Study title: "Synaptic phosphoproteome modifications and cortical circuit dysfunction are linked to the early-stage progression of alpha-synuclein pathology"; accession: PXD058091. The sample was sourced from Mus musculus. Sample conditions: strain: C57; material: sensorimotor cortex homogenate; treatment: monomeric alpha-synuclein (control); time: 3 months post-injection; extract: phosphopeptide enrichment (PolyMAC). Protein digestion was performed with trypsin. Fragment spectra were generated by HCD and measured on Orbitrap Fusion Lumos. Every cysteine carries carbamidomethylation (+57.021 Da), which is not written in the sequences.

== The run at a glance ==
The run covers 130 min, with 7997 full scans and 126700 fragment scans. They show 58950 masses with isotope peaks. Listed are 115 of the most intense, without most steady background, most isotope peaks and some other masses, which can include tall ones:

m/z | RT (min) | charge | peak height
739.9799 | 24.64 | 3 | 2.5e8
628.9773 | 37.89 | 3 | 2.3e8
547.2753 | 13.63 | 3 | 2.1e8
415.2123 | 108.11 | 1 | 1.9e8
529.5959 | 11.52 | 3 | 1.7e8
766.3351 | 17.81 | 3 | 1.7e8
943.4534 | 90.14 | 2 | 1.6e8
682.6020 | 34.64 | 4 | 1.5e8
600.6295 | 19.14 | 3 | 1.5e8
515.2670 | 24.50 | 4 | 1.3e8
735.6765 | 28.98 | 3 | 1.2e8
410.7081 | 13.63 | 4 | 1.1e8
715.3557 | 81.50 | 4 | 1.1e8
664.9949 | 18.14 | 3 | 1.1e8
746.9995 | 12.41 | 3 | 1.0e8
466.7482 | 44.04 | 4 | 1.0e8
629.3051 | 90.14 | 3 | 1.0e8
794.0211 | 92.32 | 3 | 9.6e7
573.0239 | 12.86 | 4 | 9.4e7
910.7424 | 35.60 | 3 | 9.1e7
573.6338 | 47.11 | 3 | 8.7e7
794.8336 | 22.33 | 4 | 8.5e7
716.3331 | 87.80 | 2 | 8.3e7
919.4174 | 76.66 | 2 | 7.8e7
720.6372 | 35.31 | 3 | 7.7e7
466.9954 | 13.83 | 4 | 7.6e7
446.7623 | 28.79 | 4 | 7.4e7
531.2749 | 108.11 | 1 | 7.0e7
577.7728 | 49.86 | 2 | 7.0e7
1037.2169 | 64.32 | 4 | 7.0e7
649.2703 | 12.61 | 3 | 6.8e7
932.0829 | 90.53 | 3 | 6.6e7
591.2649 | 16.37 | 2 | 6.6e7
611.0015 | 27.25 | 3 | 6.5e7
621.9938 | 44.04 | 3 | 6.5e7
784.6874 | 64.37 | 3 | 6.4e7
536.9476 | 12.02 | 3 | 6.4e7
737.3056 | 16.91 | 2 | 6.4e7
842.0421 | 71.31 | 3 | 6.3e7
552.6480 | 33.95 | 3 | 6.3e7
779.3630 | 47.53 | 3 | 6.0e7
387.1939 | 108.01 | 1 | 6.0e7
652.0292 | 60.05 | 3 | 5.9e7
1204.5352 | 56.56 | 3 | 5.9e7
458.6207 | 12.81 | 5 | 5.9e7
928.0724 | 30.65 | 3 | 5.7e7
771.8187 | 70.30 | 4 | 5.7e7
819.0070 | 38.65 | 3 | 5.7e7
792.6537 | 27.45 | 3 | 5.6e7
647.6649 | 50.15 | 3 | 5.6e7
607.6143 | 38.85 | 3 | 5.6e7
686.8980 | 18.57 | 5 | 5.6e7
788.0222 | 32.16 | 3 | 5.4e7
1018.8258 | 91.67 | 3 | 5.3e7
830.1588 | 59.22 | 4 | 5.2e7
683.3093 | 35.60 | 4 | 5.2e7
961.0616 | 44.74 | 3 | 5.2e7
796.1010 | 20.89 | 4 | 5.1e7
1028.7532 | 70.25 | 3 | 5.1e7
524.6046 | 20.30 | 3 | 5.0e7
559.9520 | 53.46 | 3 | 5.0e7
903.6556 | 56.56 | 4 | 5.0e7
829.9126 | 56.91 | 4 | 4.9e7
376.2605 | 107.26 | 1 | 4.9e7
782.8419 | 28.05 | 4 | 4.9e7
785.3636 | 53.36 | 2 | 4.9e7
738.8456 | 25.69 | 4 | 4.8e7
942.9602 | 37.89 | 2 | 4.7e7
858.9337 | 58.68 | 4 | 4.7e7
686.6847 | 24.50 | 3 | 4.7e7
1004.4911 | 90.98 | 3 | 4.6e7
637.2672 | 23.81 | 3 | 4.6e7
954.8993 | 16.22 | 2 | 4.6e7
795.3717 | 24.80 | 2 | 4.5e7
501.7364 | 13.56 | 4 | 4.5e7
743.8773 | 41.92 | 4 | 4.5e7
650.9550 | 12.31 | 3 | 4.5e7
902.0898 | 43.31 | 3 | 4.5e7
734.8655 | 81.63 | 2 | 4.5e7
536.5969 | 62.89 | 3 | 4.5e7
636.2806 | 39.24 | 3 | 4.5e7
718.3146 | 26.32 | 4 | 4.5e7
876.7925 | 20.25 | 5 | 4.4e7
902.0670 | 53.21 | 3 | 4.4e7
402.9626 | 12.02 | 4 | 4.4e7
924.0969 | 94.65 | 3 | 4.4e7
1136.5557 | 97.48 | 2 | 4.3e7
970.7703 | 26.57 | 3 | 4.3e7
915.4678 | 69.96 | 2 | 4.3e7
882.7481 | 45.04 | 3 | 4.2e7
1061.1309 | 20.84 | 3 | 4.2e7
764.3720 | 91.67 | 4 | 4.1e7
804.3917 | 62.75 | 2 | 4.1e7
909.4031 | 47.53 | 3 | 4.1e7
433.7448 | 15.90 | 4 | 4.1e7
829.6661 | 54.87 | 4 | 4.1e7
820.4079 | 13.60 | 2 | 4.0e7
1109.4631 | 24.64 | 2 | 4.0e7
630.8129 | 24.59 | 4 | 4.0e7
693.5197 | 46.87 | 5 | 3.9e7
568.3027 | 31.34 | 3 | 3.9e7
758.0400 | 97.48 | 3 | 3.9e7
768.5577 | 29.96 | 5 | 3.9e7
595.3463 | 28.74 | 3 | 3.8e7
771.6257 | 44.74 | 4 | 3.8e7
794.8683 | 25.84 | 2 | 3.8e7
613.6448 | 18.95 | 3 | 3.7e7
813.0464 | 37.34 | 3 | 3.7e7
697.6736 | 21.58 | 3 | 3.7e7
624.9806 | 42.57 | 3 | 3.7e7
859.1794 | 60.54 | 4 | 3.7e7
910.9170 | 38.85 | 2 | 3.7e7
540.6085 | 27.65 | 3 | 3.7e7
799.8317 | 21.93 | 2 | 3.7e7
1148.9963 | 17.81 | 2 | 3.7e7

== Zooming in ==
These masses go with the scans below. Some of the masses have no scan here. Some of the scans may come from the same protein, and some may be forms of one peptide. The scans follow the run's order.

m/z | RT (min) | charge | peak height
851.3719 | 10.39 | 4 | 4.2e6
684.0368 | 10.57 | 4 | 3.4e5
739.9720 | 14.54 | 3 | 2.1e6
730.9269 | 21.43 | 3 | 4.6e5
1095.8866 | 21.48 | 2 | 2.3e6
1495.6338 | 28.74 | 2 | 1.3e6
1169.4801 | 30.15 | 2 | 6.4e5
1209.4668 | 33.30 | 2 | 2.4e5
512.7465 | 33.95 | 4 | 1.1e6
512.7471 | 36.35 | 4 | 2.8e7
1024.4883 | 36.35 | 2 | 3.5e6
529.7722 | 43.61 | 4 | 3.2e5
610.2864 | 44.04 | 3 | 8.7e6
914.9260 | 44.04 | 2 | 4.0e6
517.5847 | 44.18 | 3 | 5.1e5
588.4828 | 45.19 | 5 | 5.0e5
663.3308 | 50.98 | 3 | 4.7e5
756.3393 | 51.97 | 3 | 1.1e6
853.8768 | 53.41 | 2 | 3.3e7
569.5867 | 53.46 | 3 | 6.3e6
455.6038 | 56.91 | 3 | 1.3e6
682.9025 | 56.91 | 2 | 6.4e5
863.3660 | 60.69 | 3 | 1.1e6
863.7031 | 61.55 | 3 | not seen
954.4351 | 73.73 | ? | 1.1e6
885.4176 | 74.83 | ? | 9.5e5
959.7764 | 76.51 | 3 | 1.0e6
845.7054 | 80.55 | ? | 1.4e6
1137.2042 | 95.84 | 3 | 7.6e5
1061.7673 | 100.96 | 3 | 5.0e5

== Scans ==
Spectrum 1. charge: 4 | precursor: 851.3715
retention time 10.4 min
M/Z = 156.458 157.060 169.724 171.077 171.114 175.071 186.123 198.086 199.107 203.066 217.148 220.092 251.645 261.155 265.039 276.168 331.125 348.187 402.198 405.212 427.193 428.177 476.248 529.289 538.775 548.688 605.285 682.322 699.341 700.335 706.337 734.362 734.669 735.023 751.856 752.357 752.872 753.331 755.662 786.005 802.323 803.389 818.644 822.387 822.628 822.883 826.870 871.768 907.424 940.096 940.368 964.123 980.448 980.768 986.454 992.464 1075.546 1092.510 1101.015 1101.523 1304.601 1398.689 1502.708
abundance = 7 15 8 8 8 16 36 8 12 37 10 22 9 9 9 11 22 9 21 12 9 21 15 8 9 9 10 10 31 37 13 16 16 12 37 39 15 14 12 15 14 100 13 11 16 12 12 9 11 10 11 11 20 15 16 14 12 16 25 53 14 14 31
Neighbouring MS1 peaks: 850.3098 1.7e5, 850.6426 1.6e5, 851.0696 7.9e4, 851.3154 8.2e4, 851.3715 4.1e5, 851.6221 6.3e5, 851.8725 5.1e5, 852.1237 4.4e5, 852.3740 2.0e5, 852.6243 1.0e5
Sequence: SDQSS[Phospho]TEDSGKPTGGNSGKPTGGDSGKPTEAGSNK, probability 25%; or SDQSSTEDS[Phospho]GKPTGGNSGKPTGGDSGKPTEAGSNK, probability 20%; or SDQS[Phospho]STEDSGKPTGGNSGKPTGGDSGKPTEAGSNK, probability 20%; or SDQSST[Phospho]EDSGKPTGGNSGKPTGGDSGKPTEAGSNK, probability 15%
Fragment annotation, assuming the first:
  803.389 y8
  1101.523 y24(2+) isotope
  752.357 y16(2+) isotope
  751.856 y16(2+)
  203.066 b2
  1502.708 y16
  1101.015 y24(2+)
  331.125 b3
  428.177 internal PTGGD
  402.198 y8(2+)
  734.362 y24(3+)
  175.071 a2
  1092.510 y24-NH3(2+)
  476.248 y5
  1304.601 y14
  706.337 y7
  1075.546 y11
  826.870 precursor-H3PO4(4+)
  405.212 y4
  940.096 y30(3+)
  605.285 y6
  348.187 y3
  427.193 internal PTGGN
  261.155 y2

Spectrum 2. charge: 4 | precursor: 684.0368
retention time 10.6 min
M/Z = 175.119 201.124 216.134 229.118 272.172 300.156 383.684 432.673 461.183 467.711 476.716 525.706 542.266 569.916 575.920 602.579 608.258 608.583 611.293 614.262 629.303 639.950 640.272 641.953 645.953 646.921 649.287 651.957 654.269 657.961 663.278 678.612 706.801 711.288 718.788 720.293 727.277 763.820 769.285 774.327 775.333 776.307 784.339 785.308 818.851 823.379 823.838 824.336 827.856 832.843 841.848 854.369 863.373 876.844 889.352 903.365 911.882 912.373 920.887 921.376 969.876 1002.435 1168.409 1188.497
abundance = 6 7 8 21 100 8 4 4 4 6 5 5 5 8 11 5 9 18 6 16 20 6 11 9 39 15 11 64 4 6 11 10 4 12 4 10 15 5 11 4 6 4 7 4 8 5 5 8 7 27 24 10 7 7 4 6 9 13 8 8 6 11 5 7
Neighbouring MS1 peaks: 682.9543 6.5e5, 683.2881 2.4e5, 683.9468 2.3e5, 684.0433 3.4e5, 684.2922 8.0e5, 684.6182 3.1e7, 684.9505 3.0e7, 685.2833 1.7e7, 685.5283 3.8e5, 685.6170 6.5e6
Sequence: no peptide assigned

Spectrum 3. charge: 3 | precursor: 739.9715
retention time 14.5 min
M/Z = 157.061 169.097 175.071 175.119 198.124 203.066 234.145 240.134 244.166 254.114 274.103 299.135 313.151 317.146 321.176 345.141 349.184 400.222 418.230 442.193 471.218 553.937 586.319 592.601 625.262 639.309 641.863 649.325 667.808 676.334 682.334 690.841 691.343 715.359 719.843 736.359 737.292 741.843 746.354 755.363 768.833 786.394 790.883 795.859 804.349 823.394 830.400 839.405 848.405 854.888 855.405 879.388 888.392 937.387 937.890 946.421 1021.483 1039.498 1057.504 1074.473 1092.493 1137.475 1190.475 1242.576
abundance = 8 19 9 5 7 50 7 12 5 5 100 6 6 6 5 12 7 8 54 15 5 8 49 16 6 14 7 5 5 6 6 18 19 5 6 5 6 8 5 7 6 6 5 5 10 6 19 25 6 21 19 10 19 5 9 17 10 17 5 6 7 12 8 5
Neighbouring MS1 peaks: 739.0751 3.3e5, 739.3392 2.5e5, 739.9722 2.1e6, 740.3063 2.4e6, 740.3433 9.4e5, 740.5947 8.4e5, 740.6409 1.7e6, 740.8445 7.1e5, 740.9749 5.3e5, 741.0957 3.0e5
Sequence: SDAAPAASDS[Phospho]KPSS[Phospho]AEPAPSSK, probability 65%; or SDAAPAASDS[Phospho]KPS[Phospho]SAEPAPSSK, probability 15%; or SDAAPAAS[Phospho]DSKPSS[Phospho]AEPAPSSK, probability 10%
Fragment annotation, assuming the first:
  274.103 b3
  418.230 y4
  203.066 b2
  586.319 y6
  888.392 y18-H3PO4(2+)
  169.097 internal AP
  1039.498 y11-H3PO4
  442.193 b5
  240.134 internal AAP
  1137.475 y11
  345.141 b4
  804.349 y16-H3PO4(2+)
  175.071 a2
  937.890 y18(2+) isotope
  400.222 y4-H2O
  234.145 y2
  317.146 a4
  768.833 y15-H3PO4(2+)
  786.394 y8
  321.176 y3
  937.387 y18(2+)
  715.359 y7
  667.808 y13-H3PO4(2+)

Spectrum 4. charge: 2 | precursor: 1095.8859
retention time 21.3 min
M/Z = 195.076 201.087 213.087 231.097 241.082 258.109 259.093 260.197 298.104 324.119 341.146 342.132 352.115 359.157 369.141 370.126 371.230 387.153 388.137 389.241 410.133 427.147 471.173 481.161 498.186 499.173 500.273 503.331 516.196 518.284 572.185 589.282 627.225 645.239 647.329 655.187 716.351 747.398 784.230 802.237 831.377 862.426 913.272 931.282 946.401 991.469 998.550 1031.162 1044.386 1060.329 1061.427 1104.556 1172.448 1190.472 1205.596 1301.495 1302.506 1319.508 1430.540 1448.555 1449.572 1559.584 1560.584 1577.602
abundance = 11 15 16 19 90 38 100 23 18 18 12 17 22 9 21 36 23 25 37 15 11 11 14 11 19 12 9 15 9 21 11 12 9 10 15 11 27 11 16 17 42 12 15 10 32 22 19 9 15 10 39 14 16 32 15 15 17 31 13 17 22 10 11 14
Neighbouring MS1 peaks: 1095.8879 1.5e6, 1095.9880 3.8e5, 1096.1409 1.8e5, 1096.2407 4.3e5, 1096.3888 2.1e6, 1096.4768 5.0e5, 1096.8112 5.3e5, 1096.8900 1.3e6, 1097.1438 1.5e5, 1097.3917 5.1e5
Sequence: GAEEEEEEEDDDS[Phospho]EEEIK, probability 99%
Fragment annotation:
  831.377 y7-H3PO4
  1061.427 y9-H3PO4
  258.109 b3
  388.137 internal EEE
  370.126 internal EEE-H2O
  946.401 y8-H3PO4
  1190.472 y10-H3PO4
  1319.508 y11-H3PO4
  716.351 y6-H3PO4
  387.153 b4
  371.230 y3-H2O
  260.197 y2
  369.141 b4-H2O
  518.284 y4
  498.186 b5-H2O
  1448.555 y12-H3PO4
  1044.386 y8
  389.241 y3
  647.329 y5
  1577.602 y13-H3PO4
  645.239 b6
  516.196 b5
  359.157 a4
  500.273 y4-H2O
  627.225 b6-H2O

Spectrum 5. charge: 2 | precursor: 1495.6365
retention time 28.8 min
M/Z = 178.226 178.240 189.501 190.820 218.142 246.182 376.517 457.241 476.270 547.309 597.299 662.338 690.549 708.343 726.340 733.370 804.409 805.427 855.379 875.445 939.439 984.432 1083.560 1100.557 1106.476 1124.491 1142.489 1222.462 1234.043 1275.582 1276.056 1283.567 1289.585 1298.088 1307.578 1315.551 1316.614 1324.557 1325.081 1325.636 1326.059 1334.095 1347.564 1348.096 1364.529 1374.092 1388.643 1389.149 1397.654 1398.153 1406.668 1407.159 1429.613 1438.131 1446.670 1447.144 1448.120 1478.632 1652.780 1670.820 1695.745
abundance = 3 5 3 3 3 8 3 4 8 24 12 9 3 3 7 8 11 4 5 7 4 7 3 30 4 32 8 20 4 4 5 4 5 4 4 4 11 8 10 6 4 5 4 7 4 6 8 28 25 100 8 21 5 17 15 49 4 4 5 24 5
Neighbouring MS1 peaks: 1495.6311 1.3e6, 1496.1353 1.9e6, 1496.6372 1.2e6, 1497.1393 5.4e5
Sequence: KAEGAGT[Phospho]EEEGT[Phospho]PKESEPQAAADATEVK, probability 75%; or KAEGAGT[Phospho]EEEGTPKES[Phospho]EPQAAADATEVK, probability 20%; or KAEGAGTEEEGT[Phospho]PKES[Phospho]EPQAAADATEVK, probability 5%
Fragment annotation, assuming the first:
  1100.557 y11
  1670.820 y16
  547.309 y5
  597.299 b7-H3PO4
  804.409 y8
  662.338 y6
  246.182 y2
  476.270 y4
  733.370 y7
  875.445 y9
  984.432 b10-H3PO4
  726.340 b8-H3PO4
  855.379 b9-H3PO4
  1364.529 b26-NH3(2+)
  457.241 b5

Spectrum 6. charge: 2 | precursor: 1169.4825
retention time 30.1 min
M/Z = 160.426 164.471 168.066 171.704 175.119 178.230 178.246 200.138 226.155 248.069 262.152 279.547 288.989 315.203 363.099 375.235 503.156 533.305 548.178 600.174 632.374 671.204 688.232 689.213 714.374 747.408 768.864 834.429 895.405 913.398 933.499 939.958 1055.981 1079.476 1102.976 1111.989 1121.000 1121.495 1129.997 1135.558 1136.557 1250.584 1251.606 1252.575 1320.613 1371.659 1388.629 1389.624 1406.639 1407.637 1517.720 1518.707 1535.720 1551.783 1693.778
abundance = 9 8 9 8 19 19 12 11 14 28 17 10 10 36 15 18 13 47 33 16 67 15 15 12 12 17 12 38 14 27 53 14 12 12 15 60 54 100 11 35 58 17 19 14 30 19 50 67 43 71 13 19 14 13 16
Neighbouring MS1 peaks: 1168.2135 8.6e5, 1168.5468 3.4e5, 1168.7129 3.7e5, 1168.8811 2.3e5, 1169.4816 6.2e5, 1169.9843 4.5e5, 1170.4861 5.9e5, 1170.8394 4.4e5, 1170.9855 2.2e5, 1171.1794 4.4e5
Sequence: SCDNASAKSS[Phospho]DSDVSDVSAISR, probability 75%; or SCDNASAKS[Phospho]SDSDVSDVSAISR, probability 25%
Fragment annotation, assuming the first:
  1407.637 y14-H3PO4 isotope
  632.374 y6
  933.499 y9
  533.305 y5
  1406.639 y14-H3PO4
  834.429 y8
  1135.558 y11
  548.178 b5
  248.069 b2
  175.119 y1
  375.235 y3
  1250.584 y12
  747.408 y7
  262.152 y2
  363.099 b3
  688.232 b7-H2O
  689.213 b7-NH3

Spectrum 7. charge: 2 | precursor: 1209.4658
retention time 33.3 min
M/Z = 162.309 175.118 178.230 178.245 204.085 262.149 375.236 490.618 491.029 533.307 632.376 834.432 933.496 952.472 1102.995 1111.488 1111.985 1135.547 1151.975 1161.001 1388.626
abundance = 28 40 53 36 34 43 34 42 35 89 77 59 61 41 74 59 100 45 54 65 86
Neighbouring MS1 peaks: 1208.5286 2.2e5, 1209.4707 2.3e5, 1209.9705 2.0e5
Sequence: SCDNASAKS[Phospho]S[Phospho]DSDVSDVSAISR, probability 35%; or S[Phospho]CDNASAKS[Phospho]SDSDVSDVSAISR, probability 10%; or SCDNAS[Phospho]AKS[Phospho]SDSDVSDVSAISR, probability 10%; or S[Phospho]CDNAS[Phospho]AKSSDSDVSDVSAISR, probability 10%
Fragment annotation, assuming the first:
  533.307 y5
  632.376 y6
  933.496 y9
  834.432 y8
  1135.547 y11
  262.149 y2
  175.118 y1
  375.236 y3

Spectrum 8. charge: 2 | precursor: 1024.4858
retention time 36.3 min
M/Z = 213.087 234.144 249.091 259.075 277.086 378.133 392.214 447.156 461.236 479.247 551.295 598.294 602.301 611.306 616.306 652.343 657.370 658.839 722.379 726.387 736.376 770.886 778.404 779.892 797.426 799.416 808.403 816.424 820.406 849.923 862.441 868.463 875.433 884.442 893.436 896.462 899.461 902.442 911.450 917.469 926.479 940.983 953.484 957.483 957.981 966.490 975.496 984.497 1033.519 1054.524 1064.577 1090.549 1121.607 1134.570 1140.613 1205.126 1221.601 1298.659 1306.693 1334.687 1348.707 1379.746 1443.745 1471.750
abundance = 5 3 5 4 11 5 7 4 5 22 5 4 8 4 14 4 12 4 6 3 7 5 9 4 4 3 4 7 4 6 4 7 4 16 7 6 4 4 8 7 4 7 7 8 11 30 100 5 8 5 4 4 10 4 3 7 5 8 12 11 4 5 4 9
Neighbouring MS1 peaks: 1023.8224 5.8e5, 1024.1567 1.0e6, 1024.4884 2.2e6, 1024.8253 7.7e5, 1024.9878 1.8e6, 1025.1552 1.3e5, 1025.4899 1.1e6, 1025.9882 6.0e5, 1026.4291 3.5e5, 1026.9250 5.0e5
Sequence: S[Phospho]LPDRTPFHTSLHSGTSK, probability 99%
Fragment annotation:
  975.496 precursor-H3PO4(2+)
  479.247 y5
  884.442 y16(2+)
  616.306 y6
  1334.687 b12-H3PO4
  778.404 y14(2+)
  1471.750 b13-H3PO4
  1033.519 b9-H3PO4
  1298.659 y12
  917.469 y9
  392.214 y4
  736.376 b13-H3PO4(2+)
  940.983 y17(2+)
  816.424 y8
  896.462 b8-H3PO4
  1054.524 y10
  213.087 internal PD
  551.295 b5-H3PO4
  461.236 y5-H2O
  1221.601 b11-H3PO4
  652.343 b6-H3PO4
  875.433 y16-H2O(2+)
  1134.570 b10-H3PO4
  808.403 b15-H3PO4(2+)
  611.306 b11-H3PO4(2+)
  598.294 y6-H2O
  899.461 y9-H2O
  779.892 b14-H3PO4(2+)
  902.442 b17-H3PO4(2+)
  234.144 y2

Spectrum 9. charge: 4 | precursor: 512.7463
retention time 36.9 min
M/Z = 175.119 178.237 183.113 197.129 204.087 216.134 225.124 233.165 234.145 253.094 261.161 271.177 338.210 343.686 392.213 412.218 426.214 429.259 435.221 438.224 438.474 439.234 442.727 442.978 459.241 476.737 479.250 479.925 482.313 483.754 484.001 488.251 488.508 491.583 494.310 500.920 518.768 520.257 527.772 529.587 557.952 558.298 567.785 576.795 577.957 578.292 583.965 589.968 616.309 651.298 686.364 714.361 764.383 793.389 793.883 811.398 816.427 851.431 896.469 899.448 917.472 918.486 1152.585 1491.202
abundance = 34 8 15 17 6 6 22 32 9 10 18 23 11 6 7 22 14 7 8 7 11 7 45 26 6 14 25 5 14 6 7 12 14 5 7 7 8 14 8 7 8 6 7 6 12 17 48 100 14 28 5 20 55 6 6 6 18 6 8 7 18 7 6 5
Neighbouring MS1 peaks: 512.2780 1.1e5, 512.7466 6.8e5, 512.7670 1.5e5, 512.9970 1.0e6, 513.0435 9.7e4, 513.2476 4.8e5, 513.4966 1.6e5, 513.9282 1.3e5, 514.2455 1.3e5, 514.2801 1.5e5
Sequence: SLPDRT[Phospho]PFHTSLHSGTSK, probability 50%; or S[Phospho]LPDRTPFHTSLHSGTSK, probability 40%
Fragment annotation, assuming the first:
  651.298 b11-H2O(2+)
  479.250 y5
  917.472 y9
  816.427 y8
  183.113 b2-H2O
  616.309 y6
  488.251 precursor-H3PO4(4+)
  234.145 y2
  518.768 y10-H2O(2+)
  527.772 y10(2+)
  896.469 b8-H3PO4
  439.234 internal HTSL
  392.213 y4
  459.241 y9(2+)
  216.134 y2-H2O

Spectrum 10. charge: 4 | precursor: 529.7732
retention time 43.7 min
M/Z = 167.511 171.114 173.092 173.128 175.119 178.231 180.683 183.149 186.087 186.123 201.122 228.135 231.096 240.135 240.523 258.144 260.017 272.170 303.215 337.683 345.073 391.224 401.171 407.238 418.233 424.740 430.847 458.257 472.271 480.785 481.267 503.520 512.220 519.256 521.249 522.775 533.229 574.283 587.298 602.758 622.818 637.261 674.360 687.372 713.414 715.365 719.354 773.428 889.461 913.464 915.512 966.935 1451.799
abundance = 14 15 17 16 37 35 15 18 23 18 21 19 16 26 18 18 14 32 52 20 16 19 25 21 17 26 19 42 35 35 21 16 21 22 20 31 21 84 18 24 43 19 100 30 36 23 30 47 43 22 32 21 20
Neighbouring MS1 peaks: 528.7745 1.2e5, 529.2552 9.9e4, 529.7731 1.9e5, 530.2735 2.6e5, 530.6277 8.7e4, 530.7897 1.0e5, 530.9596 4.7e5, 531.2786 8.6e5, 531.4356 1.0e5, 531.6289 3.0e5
Sequence: KSGETALGQAEEAAVGQADKR, probability 99%
Fragment annotation:
  674.360 y6
  574.283 b6
  303.215 y2
  773.428 y7
  622.818 y12(2+)
  458.257 y9(2+)
  175.119 y1
  915.512 y9
  522.775 y10(2+)
  687.372 b7
  401.171 internal AEEA
  186.087 internal GQ
  715.365 y14(2+)
  913.464 y18-H2O(2+)
  337.683 y6(2+)
  228.135 internal AVG
  587.298 y11(2+)
  173.092 internal TA
  231.096 internal ET
  171.114 internal LG

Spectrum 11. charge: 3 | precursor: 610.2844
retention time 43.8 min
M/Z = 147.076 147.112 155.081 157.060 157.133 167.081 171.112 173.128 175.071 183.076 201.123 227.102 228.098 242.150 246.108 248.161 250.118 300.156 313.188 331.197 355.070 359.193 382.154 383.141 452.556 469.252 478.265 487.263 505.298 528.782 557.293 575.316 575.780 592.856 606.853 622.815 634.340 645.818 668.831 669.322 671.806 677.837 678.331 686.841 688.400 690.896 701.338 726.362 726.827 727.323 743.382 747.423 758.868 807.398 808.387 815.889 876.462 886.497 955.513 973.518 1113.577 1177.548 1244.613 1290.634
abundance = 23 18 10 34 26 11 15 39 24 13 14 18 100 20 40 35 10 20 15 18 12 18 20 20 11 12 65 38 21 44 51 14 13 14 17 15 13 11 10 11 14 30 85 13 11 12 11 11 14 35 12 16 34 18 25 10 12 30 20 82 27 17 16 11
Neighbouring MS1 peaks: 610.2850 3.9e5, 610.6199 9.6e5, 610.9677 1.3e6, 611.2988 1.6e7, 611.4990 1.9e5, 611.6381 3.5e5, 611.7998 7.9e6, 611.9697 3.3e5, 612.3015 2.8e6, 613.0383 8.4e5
Sequence: SSAIQMGT[Phospho]PELEKETK, probability 99%
Fragment annotation:
  228.098 b3-H2O
  973.518 y8
  557.293 y10-H3PO4(2+)
  528.782 y9-H3PO4(2+)
  246.108 b3
  487.263 y8(2+)
  727.323 y12-NH3(2+)
  248.161 y2
  157.060 b2-H2O
  677.837 b13-H3PO4(2+)
  1113.577 y10-H3PO4
  175.071 b2
  147.076 a2
  505.298 y4
  955.513 y8-H2O
  242.150 internal IQ
  227.102 internal PE
  331.197 a4
  147.112 y1
  359.193 b4
  747.423 y6
  1244.613 y11-H3PO4
  622.815 y11-H3PO4(2+)
  313.188 internal AIQ
  671.806 y11(2+)
  726.827 b13(2+)
  634.340 y5
  686.841 y12-H3PO4(2+)
  743.382 y13-H3PO4(2+)
  876.462 y7
  726.362 internal PELEKE

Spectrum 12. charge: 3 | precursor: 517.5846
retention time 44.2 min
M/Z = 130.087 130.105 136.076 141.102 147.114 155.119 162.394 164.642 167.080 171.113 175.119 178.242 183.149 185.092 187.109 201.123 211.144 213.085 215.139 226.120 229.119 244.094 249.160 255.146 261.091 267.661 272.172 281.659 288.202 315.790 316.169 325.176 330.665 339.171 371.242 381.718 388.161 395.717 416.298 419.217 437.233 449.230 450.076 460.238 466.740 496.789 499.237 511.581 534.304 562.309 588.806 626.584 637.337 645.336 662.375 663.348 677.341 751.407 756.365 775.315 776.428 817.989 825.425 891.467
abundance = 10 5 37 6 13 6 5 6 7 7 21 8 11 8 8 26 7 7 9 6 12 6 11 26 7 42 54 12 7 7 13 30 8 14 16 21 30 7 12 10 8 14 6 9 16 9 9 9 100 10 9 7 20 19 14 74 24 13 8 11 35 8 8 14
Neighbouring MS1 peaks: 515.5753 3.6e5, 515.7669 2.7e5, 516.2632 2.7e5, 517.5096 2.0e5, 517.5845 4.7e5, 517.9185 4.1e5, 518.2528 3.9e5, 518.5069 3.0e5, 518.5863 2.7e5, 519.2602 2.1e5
Sequence: HKNS[Phospho]IDLEYVPR, probability 99%
Fragment annotation:
  534.304 y4
  663.348 y5
  272.172 y2
  136.076 Y immonium
  776.428 y6
  388.161 b6(2+)
  201.123 internal ID-CO
  255.146 y2-NH3
  677.341 b6-H3PO4
  175.119 y1
  645.336 y5-H2O
  371.242 y3
  339.171 b6-H3PO4(2+)
  449.230 b4-H3PO4
  229.119 internal ID
  281.659 b5-H3PO4(2+)
  775.315 b6
  562.309 b5-H3PO4
  511.581 precursor-H2O(3+)
  460.238 b8-H3PO4(2+)
  395.717 b7-H3PO4(2+)

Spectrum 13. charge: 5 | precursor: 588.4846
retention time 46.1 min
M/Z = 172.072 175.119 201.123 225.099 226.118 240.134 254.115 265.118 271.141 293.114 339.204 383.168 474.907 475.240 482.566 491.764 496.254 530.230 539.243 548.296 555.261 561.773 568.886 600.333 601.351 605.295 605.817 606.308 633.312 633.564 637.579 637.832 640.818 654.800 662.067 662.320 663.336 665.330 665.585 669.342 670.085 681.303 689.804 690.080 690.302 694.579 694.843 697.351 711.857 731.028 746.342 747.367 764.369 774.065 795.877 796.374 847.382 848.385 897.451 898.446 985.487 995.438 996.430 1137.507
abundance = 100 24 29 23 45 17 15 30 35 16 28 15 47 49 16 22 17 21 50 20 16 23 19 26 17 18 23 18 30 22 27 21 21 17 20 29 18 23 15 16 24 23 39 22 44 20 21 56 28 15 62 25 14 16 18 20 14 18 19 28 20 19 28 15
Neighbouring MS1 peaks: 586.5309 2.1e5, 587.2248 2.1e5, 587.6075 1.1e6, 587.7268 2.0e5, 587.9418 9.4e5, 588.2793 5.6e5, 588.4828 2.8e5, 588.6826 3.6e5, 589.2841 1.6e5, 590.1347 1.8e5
Sequence: APAPAAPAAAEPQAEAPAAAASSEQS[Phospho]VAVKE, probability 55%
Fragment annotation:
  665.330 y14-H3PO4(2+)
  568.886 precursor-H3PO4(5+)
  240.134 b3
  1137.507 y23-H2O(2+)

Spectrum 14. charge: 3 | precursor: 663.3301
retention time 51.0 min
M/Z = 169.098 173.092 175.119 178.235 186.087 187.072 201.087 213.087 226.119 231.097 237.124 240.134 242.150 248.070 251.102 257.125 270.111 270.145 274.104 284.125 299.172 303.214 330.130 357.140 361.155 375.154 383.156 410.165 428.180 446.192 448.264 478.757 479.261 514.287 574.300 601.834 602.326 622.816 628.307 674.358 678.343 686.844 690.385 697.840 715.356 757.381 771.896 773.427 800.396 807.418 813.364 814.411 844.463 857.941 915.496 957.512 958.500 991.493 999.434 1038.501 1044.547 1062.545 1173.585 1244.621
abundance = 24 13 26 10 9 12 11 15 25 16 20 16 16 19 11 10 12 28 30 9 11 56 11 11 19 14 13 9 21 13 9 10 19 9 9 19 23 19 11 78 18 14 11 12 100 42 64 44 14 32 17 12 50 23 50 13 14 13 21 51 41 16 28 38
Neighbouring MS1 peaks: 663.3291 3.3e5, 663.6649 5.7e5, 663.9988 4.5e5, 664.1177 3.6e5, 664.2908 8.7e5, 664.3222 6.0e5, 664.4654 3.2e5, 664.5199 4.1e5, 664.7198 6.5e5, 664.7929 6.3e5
Compared with scan 10, this peptide measures about 128.10 Da lighter. Shared peaks include that scan's y1, y2, y6, y7, y9, y12(2+) and y14(2+). Moved by the same mass: that scan's b6 to 446.192 (b5 here).
Sequence: SGETALGQAEEAAVGQADKR, probability 99%
Fragment annotation:
  715.356 y14(2+)
  674.358 y6
  771.896 y15(2+)
  303.214 y2
  844.463 y8
  915.496 y9
  773.427 y7
  1044.547 y10
  1244.621 y12
  807.418 y16(2+)
  274.104 b3
  1173.585 y11
  175.119 y1
  857.941 y17(2+)
  428.180 b5-H2O
  622.816 y12(2+)
  242.150 internal ALG
  231.097 internal ET
  213.087 internal ET-H2O
  686.844 y13(2+)
  375.154 b4
  173.092 internal TA
  446.192 b5
  187.072 internal GE
  299.172 internal LGQ
  201.087 internal AE
  330.130 internal AEE
  357.140 b4-H2O
  257.125 internal GQA
  186.087 internal GQ

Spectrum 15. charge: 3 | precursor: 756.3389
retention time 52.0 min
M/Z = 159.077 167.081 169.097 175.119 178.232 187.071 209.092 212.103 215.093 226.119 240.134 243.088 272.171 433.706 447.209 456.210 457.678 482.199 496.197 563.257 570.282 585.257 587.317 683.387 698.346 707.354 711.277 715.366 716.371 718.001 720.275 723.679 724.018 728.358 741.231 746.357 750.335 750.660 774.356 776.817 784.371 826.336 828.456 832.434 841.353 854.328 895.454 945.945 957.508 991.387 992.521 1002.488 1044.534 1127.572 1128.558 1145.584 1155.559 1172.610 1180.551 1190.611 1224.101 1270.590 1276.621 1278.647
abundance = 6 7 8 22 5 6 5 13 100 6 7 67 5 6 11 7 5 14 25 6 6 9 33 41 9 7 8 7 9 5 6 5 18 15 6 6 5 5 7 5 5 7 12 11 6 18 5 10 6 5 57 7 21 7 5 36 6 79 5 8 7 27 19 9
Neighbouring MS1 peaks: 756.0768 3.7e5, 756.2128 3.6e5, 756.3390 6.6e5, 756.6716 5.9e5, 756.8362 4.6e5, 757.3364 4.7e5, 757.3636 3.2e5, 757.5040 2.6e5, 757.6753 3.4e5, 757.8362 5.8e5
Sequence: GRS[Phospho]AECLHMTSELQPSLDR, probability 99%
Fragment annotation:
  1145.584 y10
  587.317 y5
  496.197 b8(2+)
  175.119 y1
  1044.534 y9
  1276.621 y11
  854.328 b7
  828.456 y7
  447.209 b8-H3PO4(2+)
  698.346 y6-NH3
  711.277 b12-H2O(2+)
  1127.572 y10-H2O
  715.366 y6
  707.354 y12(2+)
  741.231 b6
  563.257 b10-H3PO4(2+)
  570.282 y5-NH3
  720.275 b12(2+)
  957.508 y8
  723.679 precursor-H3PO4(3+)
  750.335 precursor-H2O(3+)
  1128.558 y10-NH3
  991.387 b8
  750.660 precursor-NH3(3+)
  776.817 b13(2+)

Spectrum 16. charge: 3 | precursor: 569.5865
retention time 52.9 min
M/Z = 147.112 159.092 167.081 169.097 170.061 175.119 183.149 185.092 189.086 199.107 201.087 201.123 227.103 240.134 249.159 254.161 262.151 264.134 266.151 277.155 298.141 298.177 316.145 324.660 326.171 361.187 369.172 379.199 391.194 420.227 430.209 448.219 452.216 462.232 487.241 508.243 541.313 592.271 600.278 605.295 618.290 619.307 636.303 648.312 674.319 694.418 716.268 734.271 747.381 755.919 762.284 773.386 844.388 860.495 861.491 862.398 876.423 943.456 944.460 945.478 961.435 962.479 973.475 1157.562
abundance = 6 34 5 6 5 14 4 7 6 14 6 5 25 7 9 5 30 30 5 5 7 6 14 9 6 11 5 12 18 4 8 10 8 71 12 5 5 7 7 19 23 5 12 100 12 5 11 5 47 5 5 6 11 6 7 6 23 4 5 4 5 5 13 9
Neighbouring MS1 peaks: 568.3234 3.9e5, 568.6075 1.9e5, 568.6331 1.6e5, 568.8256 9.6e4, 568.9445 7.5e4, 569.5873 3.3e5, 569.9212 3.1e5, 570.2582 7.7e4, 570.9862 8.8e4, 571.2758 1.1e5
Sequence: STS[Phospho]PPPSPEVWAESR, probability 90%
Fragment annotation:
  648.312 y5
  462.232 y4
  747.381 y6
  159.092 W immonium
  262.151 y2
  227.103 internal PE
  876.423 y7
  605.295 internal PPPSPE
  391.194 y3
  199.107 internal PE-CO
  316.145 y5-NH3(2+)
  175.119 y1
  973.475 y8
  487.241 y8(2+)
  379.199 internal PPPS
  636.303 b7-H3PO4
  716.268 b7-H2O
  1157.562 y10
  324.660 y5(2+)
  452.216 b5-H3PO4
  185.092 internal PS
  189.086 b2
  326.171 internal PEV
  201.087 internal AE
  862.398 b9-H3PO4
  167.081 internal PS-H2O
  508.243 internal PPSPE
  734.271 b7

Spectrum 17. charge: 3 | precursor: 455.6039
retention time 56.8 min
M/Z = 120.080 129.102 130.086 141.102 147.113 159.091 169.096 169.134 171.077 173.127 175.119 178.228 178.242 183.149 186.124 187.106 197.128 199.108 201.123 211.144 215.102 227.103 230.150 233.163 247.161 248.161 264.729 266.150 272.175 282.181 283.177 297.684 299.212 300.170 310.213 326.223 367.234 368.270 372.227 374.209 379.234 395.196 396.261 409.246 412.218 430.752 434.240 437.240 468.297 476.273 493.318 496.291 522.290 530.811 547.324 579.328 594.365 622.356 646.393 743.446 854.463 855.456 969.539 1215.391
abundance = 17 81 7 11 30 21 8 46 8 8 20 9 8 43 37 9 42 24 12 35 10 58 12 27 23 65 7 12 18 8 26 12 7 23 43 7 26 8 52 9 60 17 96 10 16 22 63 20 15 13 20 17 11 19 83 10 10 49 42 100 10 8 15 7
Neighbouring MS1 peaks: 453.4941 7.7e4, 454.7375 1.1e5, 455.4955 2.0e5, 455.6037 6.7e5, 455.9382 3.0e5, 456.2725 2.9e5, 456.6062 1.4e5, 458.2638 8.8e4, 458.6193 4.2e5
Sequence: GKPLPEPVLWTK, probability 99%
Fragment annotation:
  743.446 y6
  396.261 b4
  547.324 y4
  129.102 y1-H2O
  248.161 y2
  434.240 y3
  379.234 b4-NH3
  227.103 internal PE
  372.227 y6(2+)
  622.356 b6
  169.134 internal PV-CO
  310.213 internal PVL
  183.149 internal PL-CO
  197.128 internal PV
  646.393 y5
  186.124 b2
  211.144 internal PL
  147.113 y1
  283.177 b3
  199.108 internal PE-CO
  247.161 b5(2+)
  300.170 internal LW
  159.091 W immonium
  493.318 b5
  437.240 internal PLPE
  272.175 internal LW-CO
  496.291 internal PVLW
  969.539 y8
  476.273 y8-H2O(2+)
  230.150 y2-H2O
  266.150 b3-NH3
  594.365 a6
  169.096 b2-NH3
  855.456 y7-NH3
  130.086 y1-NH3

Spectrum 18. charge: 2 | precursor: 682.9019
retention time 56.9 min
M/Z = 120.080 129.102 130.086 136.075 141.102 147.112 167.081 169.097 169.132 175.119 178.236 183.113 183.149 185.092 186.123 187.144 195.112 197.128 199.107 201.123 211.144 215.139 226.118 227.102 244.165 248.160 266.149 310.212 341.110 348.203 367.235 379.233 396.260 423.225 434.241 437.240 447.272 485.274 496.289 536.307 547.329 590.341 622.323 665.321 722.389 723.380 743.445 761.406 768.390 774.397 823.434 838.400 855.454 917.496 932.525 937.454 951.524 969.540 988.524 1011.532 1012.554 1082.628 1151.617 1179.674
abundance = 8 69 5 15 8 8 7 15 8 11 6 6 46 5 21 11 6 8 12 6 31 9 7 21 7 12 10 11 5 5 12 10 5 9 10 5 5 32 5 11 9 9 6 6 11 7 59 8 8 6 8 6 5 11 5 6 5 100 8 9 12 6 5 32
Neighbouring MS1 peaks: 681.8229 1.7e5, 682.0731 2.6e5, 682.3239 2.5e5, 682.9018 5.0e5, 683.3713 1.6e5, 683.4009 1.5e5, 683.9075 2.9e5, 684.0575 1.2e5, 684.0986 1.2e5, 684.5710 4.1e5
Same neutral mass as scan 17, at another charge and at about the same time. The peaks in common include that scan's b2, b4, y1, y2, y3, y4, y6 and y8.
Sequence: GKPLPEPVLWTK, probability 99%
Fragment annotation:
  969.540 y8
  129.102 y1-H2O
  743.445 y6
  183.149 internal PL-CO
  485.274 y8(2+)
  1179.674 y10
  211.144 internal PL
  227.102 internal PE
  186.123 b2
  169.097 b2-NH3
  199.107 internal PE-CO
  248.160 y2
  536.307 internal PEPVL
  310.212 internal PVL
  722.389 internal PEPVLW
  379.233 b4-NH3
  266.149 b3-NH3
  434.241 y3
  590.341 y10(2+)
  423.225 internal PEPV
  547.329 y4
  197.128 internal PV
  147.112 y1
  169.132 internal PV-CO
  1082.628 y9
  396.260 b4
  437.240 internal PLPE
  855.454 y7-NH3
  496.289 internal PVLW
  951.524 y8-H2O
  130.086 y1-NH3

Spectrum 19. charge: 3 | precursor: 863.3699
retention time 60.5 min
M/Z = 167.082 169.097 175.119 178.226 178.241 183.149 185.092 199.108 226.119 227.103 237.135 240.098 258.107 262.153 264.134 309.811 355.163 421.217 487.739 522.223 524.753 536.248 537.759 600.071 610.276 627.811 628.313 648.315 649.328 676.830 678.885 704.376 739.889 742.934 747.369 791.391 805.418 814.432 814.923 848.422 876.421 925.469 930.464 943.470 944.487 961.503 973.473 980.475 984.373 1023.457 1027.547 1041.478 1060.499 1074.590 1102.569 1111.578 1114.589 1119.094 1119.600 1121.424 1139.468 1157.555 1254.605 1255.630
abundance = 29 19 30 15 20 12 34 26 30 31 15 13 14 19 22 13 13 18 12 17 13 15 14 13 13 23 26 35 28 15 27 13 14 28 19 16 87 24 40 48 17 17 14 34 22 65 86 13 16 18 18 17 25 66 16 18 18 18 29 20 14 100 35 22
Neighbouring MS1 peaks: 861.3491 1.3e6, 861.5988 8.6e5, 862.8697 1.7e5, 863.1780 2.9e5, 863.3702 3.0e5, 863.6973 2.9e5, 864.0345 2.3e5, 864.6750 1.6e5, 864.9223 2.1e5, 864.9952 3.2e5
Sequence: ECSLS[Phospho]PKSTS[Phospho]PPPSPEVWAESR, probability 25%; or ECS[Phospho]LSPKSTS[Phospho]PPPSPEVWAESR, probability 20%; or ECS[Phospho]LS[Phospho]PKSTSPPPSPEVWAESR, probability 20%; or ECSLS[Phospho]PKST[Phospho]SPPPSPEVWAESR, probability 5%
Fragment annotation, assuming the first:
  1157.555 y10
  973.473 y8
  648.315 y5
  1254.605 y11
  175.119 y1
  628.313 y11(2+) isotope
  1060.499 y9
  627.811 y11(2+)
  262.153 y2
  747.369 y6
  876.421 y7

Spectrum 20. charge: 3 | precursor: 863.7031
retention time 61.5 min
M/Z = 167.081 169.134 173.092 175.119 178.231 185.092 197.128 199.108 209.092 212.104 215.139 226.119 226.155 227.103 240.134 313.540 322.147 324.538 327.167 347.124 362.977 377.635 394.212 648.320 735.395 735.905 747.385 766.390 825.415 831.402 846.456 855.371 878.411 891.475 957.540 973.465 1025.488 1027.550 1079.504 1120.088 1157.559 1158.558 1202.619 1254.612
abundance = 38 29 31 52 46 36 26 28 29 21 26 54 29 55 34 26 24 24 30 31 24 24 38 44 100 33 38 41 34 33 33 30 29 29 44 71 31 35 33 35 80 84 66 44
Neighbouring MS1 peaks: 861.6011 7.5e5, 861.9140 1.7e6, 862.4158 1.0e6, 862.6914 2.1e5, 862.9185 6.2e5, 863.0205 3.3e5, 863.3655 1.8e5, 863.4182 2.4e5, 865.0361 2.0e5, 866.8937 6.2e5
Sequence: ECSLS[Phospho]PKSTS[Phospho]PPPSPEVWAESR selected as M+1, probability 35%; or ECS[Phospho]LS[Phospho]PKSTSPPPSPEVWAESR selected as M+1, probability 15%; or ECS[Phospho]LSPKSTS[Phospho]PPPSPEVWAESR selected as M+1, probability 10%; or ECSLS[Phospho]PKS[Phospho]TSPPPSPEVWAESR selected as M+1, probability 5%
Fragment annotation, assuming the first:
  1158.558 y10 isotope
  1157.559 y10
  973.465 y8
  175.119 y1
  1254.612 y11
  648.320 y5
  747.385 y6

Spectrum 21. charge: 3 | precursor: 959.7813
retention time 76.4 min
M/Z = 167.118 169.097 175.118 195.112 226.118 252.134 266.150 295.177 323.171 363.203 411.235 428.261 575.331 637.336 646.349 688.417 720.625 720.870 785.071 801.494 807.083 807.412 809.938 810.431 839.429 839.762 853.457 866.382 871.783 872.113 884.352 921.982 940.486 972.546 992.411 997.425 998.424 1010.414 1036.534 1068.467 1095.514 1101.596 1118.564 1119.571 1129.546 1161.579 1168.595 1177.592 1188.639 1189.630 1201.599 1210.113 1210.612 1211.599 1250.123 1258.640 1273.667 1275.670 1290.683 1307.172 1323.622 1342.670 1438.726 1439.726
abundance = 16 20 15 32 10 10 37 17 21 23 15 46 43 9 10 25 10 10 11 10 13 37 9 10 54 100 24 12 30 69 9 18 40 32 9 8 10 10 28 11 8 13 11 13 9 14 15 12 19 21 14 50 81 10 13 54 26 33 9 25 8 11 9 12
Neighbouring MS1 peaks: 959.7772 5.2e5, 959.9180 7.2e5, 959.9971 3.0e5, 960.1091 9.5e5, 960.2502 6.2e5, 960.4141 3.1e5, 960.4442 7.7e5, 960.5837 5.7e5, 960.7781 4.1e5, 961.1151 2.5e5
Sequence: QPS[Phospho]RESTDGSINSYSSEGNLIFPGVR, probability 25%; or QPSRES[Phospho]TDGSINSYSSEGNLIFPGVR, probability 20%; or QPSRESTDGS[Phospho]INSYSSEGNLIFPGVR, probability 20%; or QPSRESTDGSINS[Phospho]YSSEGNLIFPGVR, probability 10%
Fragment annotation, assuming the first:
  1258.640 y12-NH3
  428.261 y4
  575.331 y5
  1275.670 y12
  972.546 y9
  688.417 y6
  1188.639 y11
  175.118 y1
  411.235 y4-NH3
  1101.596 y10
  1439.726 y13 isotope
  226.118 b2
  801.494 y7
  1438.726 y13

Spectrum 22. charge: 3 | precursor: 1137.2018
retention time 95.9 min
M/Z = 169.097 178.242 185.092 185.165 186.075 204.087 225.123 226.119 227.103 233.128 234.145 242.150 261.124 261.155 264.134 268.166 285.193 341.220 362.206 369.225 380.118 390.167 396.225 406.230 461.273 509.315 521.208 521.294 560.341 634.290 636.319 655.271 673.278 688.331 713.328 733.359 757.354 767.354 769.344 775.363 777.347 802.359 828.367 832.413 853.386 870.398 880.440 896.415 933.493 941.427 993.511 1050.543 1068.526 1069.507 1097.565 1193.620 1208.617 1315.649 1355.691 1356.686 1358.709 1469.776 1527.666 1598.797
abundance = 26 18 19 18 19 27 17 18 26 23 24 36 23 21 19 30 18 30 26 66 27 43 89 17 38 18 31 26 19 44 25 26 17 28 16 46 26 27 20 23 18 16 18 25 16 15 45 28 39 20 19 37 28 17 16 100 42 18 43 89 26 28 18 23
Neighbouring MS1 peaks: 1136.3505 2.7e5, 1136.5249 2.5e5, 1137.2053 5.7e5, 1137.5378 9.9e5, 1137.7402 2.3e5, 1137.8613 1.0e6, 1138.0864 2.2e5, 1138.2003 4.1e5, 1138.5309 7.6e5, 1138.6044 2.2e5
Sequence: LQSTEFS[Phospho]PSGSEAGSPGLQIYPYEMLVVTNK, probability 25%; or LQS[Phospho]TEFSPSGSEAGSPGLQIYPYEMLVVTNK, probability 20%; or LQSTEFSPSGSEAGS[Phospho]PGLQIYPYEMLVVTNK, probability 15%; or LQST[Phospho]EFSPSGSEAGSPGLQIYPYEMLVVTNK, probability 15%
Fragment annotation, assuming the first:
  1193.620 y10
  1356.686 y11
  396.225 internal PGLQ
  733.359 internal PYEMLV
  634.290 internal PYEML
  390.167 internal PYE
  933.493 y8
  461.273 y4
  242.150 b2
  521.208 internal PYEM
  268.166 internal PGL
  1469.776 y12
  688.331 b6-H2O
  362.206 y3
  775.363 b7-H3PO4
  261.155 y2
  560.341 y5
  225.123 b2-NH3

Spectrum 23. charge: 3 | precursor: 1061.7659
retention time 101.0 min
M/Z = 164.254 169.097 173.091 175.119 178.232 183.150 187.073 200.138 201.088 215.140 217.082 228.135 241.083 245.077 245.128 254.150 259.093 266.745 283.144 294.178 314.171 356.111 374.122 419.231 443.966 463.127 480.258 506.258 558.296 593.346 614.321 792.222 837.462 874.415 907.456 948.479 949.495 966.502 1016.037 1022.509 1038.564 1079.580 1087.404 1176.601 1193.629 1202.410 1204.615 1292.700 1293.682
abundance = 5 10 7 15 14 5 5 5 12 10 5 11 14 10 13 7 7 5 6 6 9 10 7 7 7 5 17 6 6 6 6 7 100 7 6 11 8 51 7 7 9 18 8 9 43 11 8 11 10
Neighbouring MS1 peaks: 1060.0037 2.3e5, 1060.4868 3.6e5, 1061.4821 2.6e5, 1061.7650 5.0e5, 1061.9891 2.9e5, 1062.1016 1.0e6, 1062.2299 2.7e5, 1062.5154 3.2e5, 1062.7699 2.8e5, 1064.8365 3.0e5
Sequence: EALFS[Phospho]DDDDDDEEEDAVNLEPFISAFR, probability 90%
Fragment annotation:
  837.462 y7
  966.502 y8
  1193.629 y10
  1079.580 y9
  480.258 y4
  175.119 y1
  241.083 internal EE-H2O
  245.128 internal PF
  201.088 b2
  228.135 internal NL
  1292.700 y11
  245.077 internal DE
  356.111 internal DEE-H2O
  1176.601 y10-NH3
  314.171 b3
  259.093 internal EE
  173.091 a2
  419.231 y7(2+)
  374.122 internal DEE
  593.346 y5
  217.082 internal DE-CO
  200.138 internal NL-CO
  187.073 internal DA

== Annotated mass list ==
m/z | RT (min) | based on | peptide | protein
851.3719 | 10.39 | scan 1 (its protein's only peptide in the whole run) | SDQSS[Phospho]TEDSGKPTGGNSGKPTGGDSGKPTEAGSNK (only a guess) | Tgoln1, if the peptide is right (rests on one peptide)
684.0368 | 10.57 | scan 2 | no label | -
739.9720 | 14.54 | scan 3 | SDAAPAASDS[Phospho]KPSS[Phospho]AEPAPSSK (site uncertain) | Basp1
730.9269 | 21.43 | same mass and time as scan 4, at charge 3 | GAEEEEEEEDDDS[Phospho]EEEIK | Dmtn
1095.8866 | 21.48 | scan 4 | GAEEEEEEEDDDS[Phospho]EEEIK | Dmtn
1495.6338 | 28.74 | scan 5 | KAEGAGT[Phospho]EEEGT[Phospho]PKESEPQAAADATEVK (site uncertain) | Basp1
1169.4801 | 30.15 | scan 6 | SCDNASAKSS[Phospho]DSDVSDVSAISR (site uncertain) | Rims1
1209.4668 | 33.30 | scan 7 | SCDNASAKS[Phospho]S[Phospho]DSDVSDVSAISR (only a guess) | Rims1, if the peptide is right
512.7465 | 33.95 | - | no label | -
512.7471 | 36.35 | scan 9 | SLPDRT[Phospho]PFHTSLHSGTSK (site uncertain) | Dmtn
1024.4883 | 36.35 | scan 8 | S[Phospho]LPDRTPFHTSLHSGTSK | Dmtn
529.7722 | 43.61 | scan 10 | KSGETALGQAEEAAVGQADKR | Akap5
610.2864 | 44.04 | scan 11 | SSAIQMGT[Phospho]PELEKETK | Akap5
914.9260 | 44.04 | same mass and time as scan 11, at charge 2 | SSAIQMGT[Phospho]PELEKETK | Akap5
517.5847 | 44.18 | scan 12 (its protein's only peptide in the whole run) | HKNS[Phospho]IDLEYVPR | Lingo2 (rests on one peptide)
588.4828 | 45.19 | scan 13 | APAPAAPAAAEPQAEAPAAAASSEQS[Phospho]VAVKE (uncertain) | Basp1, if the peptide is right
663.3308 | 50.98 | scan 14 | SGETALGQAEEAAVGQADKR | Akap5
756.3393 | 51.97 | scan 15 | GRS[Phospho]AECLHMTSELQPSLDR | Rims1
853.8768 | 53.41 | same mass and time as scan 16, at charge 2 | STS[Phospho]PPPSPEVWAESR | Dmtn
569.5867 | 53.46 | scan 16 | STS[Phospho]PPPSPEVWAESR | Dmtn
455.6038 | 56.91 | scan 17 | GKPLPEPVLWTK | Cadm2
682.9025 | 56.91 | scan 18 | GKPLPEPVLWTK | Cadm2
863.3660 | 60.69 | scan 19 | ECSLS[Phospho]PKSTS[Phospho]PPPSPEVWAESR (only a guess) | Dmtn, if the peptide is right
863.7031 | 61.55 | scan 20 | ECSLS[Phospho]PKSTS[Phospho]PPPSPEVWAESR selected as M+1 (only a guess) | Dmtn, if the peptide is right
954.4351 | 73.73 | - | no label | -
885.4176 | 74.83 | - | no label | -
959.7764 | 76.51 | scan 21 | QPS[Phospho]RESTDGSINSYSSEGNLIFPGVR (only a guess) | Rims1, if the peptide is right
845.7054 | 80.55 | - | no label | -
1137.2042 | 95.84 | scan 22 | LQSTEFS[Phospho]PSGSEAGSPGLQIYPYEMLVVTNK (only a guess) | a variant or close relative of Dmtn, if the peptide is right
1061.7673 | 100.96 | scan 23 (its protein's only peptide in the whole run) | EALFS[Phospho]DDDDDDEEEDAVNLEPFISAFR | Gprasp1 (rests on one peptide)

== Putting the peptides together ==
- Scans 3 and 5: 2 peptides of Brain acid soluble protein 1 (Basp1, Q91XV3). These scans cover residues 25-52 and 160-181 of its 226 residues. Scan 13 may belong here too.
- Scans 4, 8, 9 and 16: 3 peptides of Dematin (Dmtn, Q9WV69). These scans cover residues 90-104, 214-231 and 269-286 of its 405 residues. Scans 19, 20 and 22 may belong here too.
- Scans 6 and 15: 2 peptides of Regulating synaptic membrane exocytosis protein 1 (Rims1, Q99NE5). These scans cover residues 864-882 and 1102-1123 of its 1463 residues. Scans 7 and 21 may belong here too.
- Scans 10, 11 and 14: 3 peptides of A-kinase anchor protein 5 (Akap5, D3YVF0). These scans cover residues 213-228 and 298-318 of its 745 residues.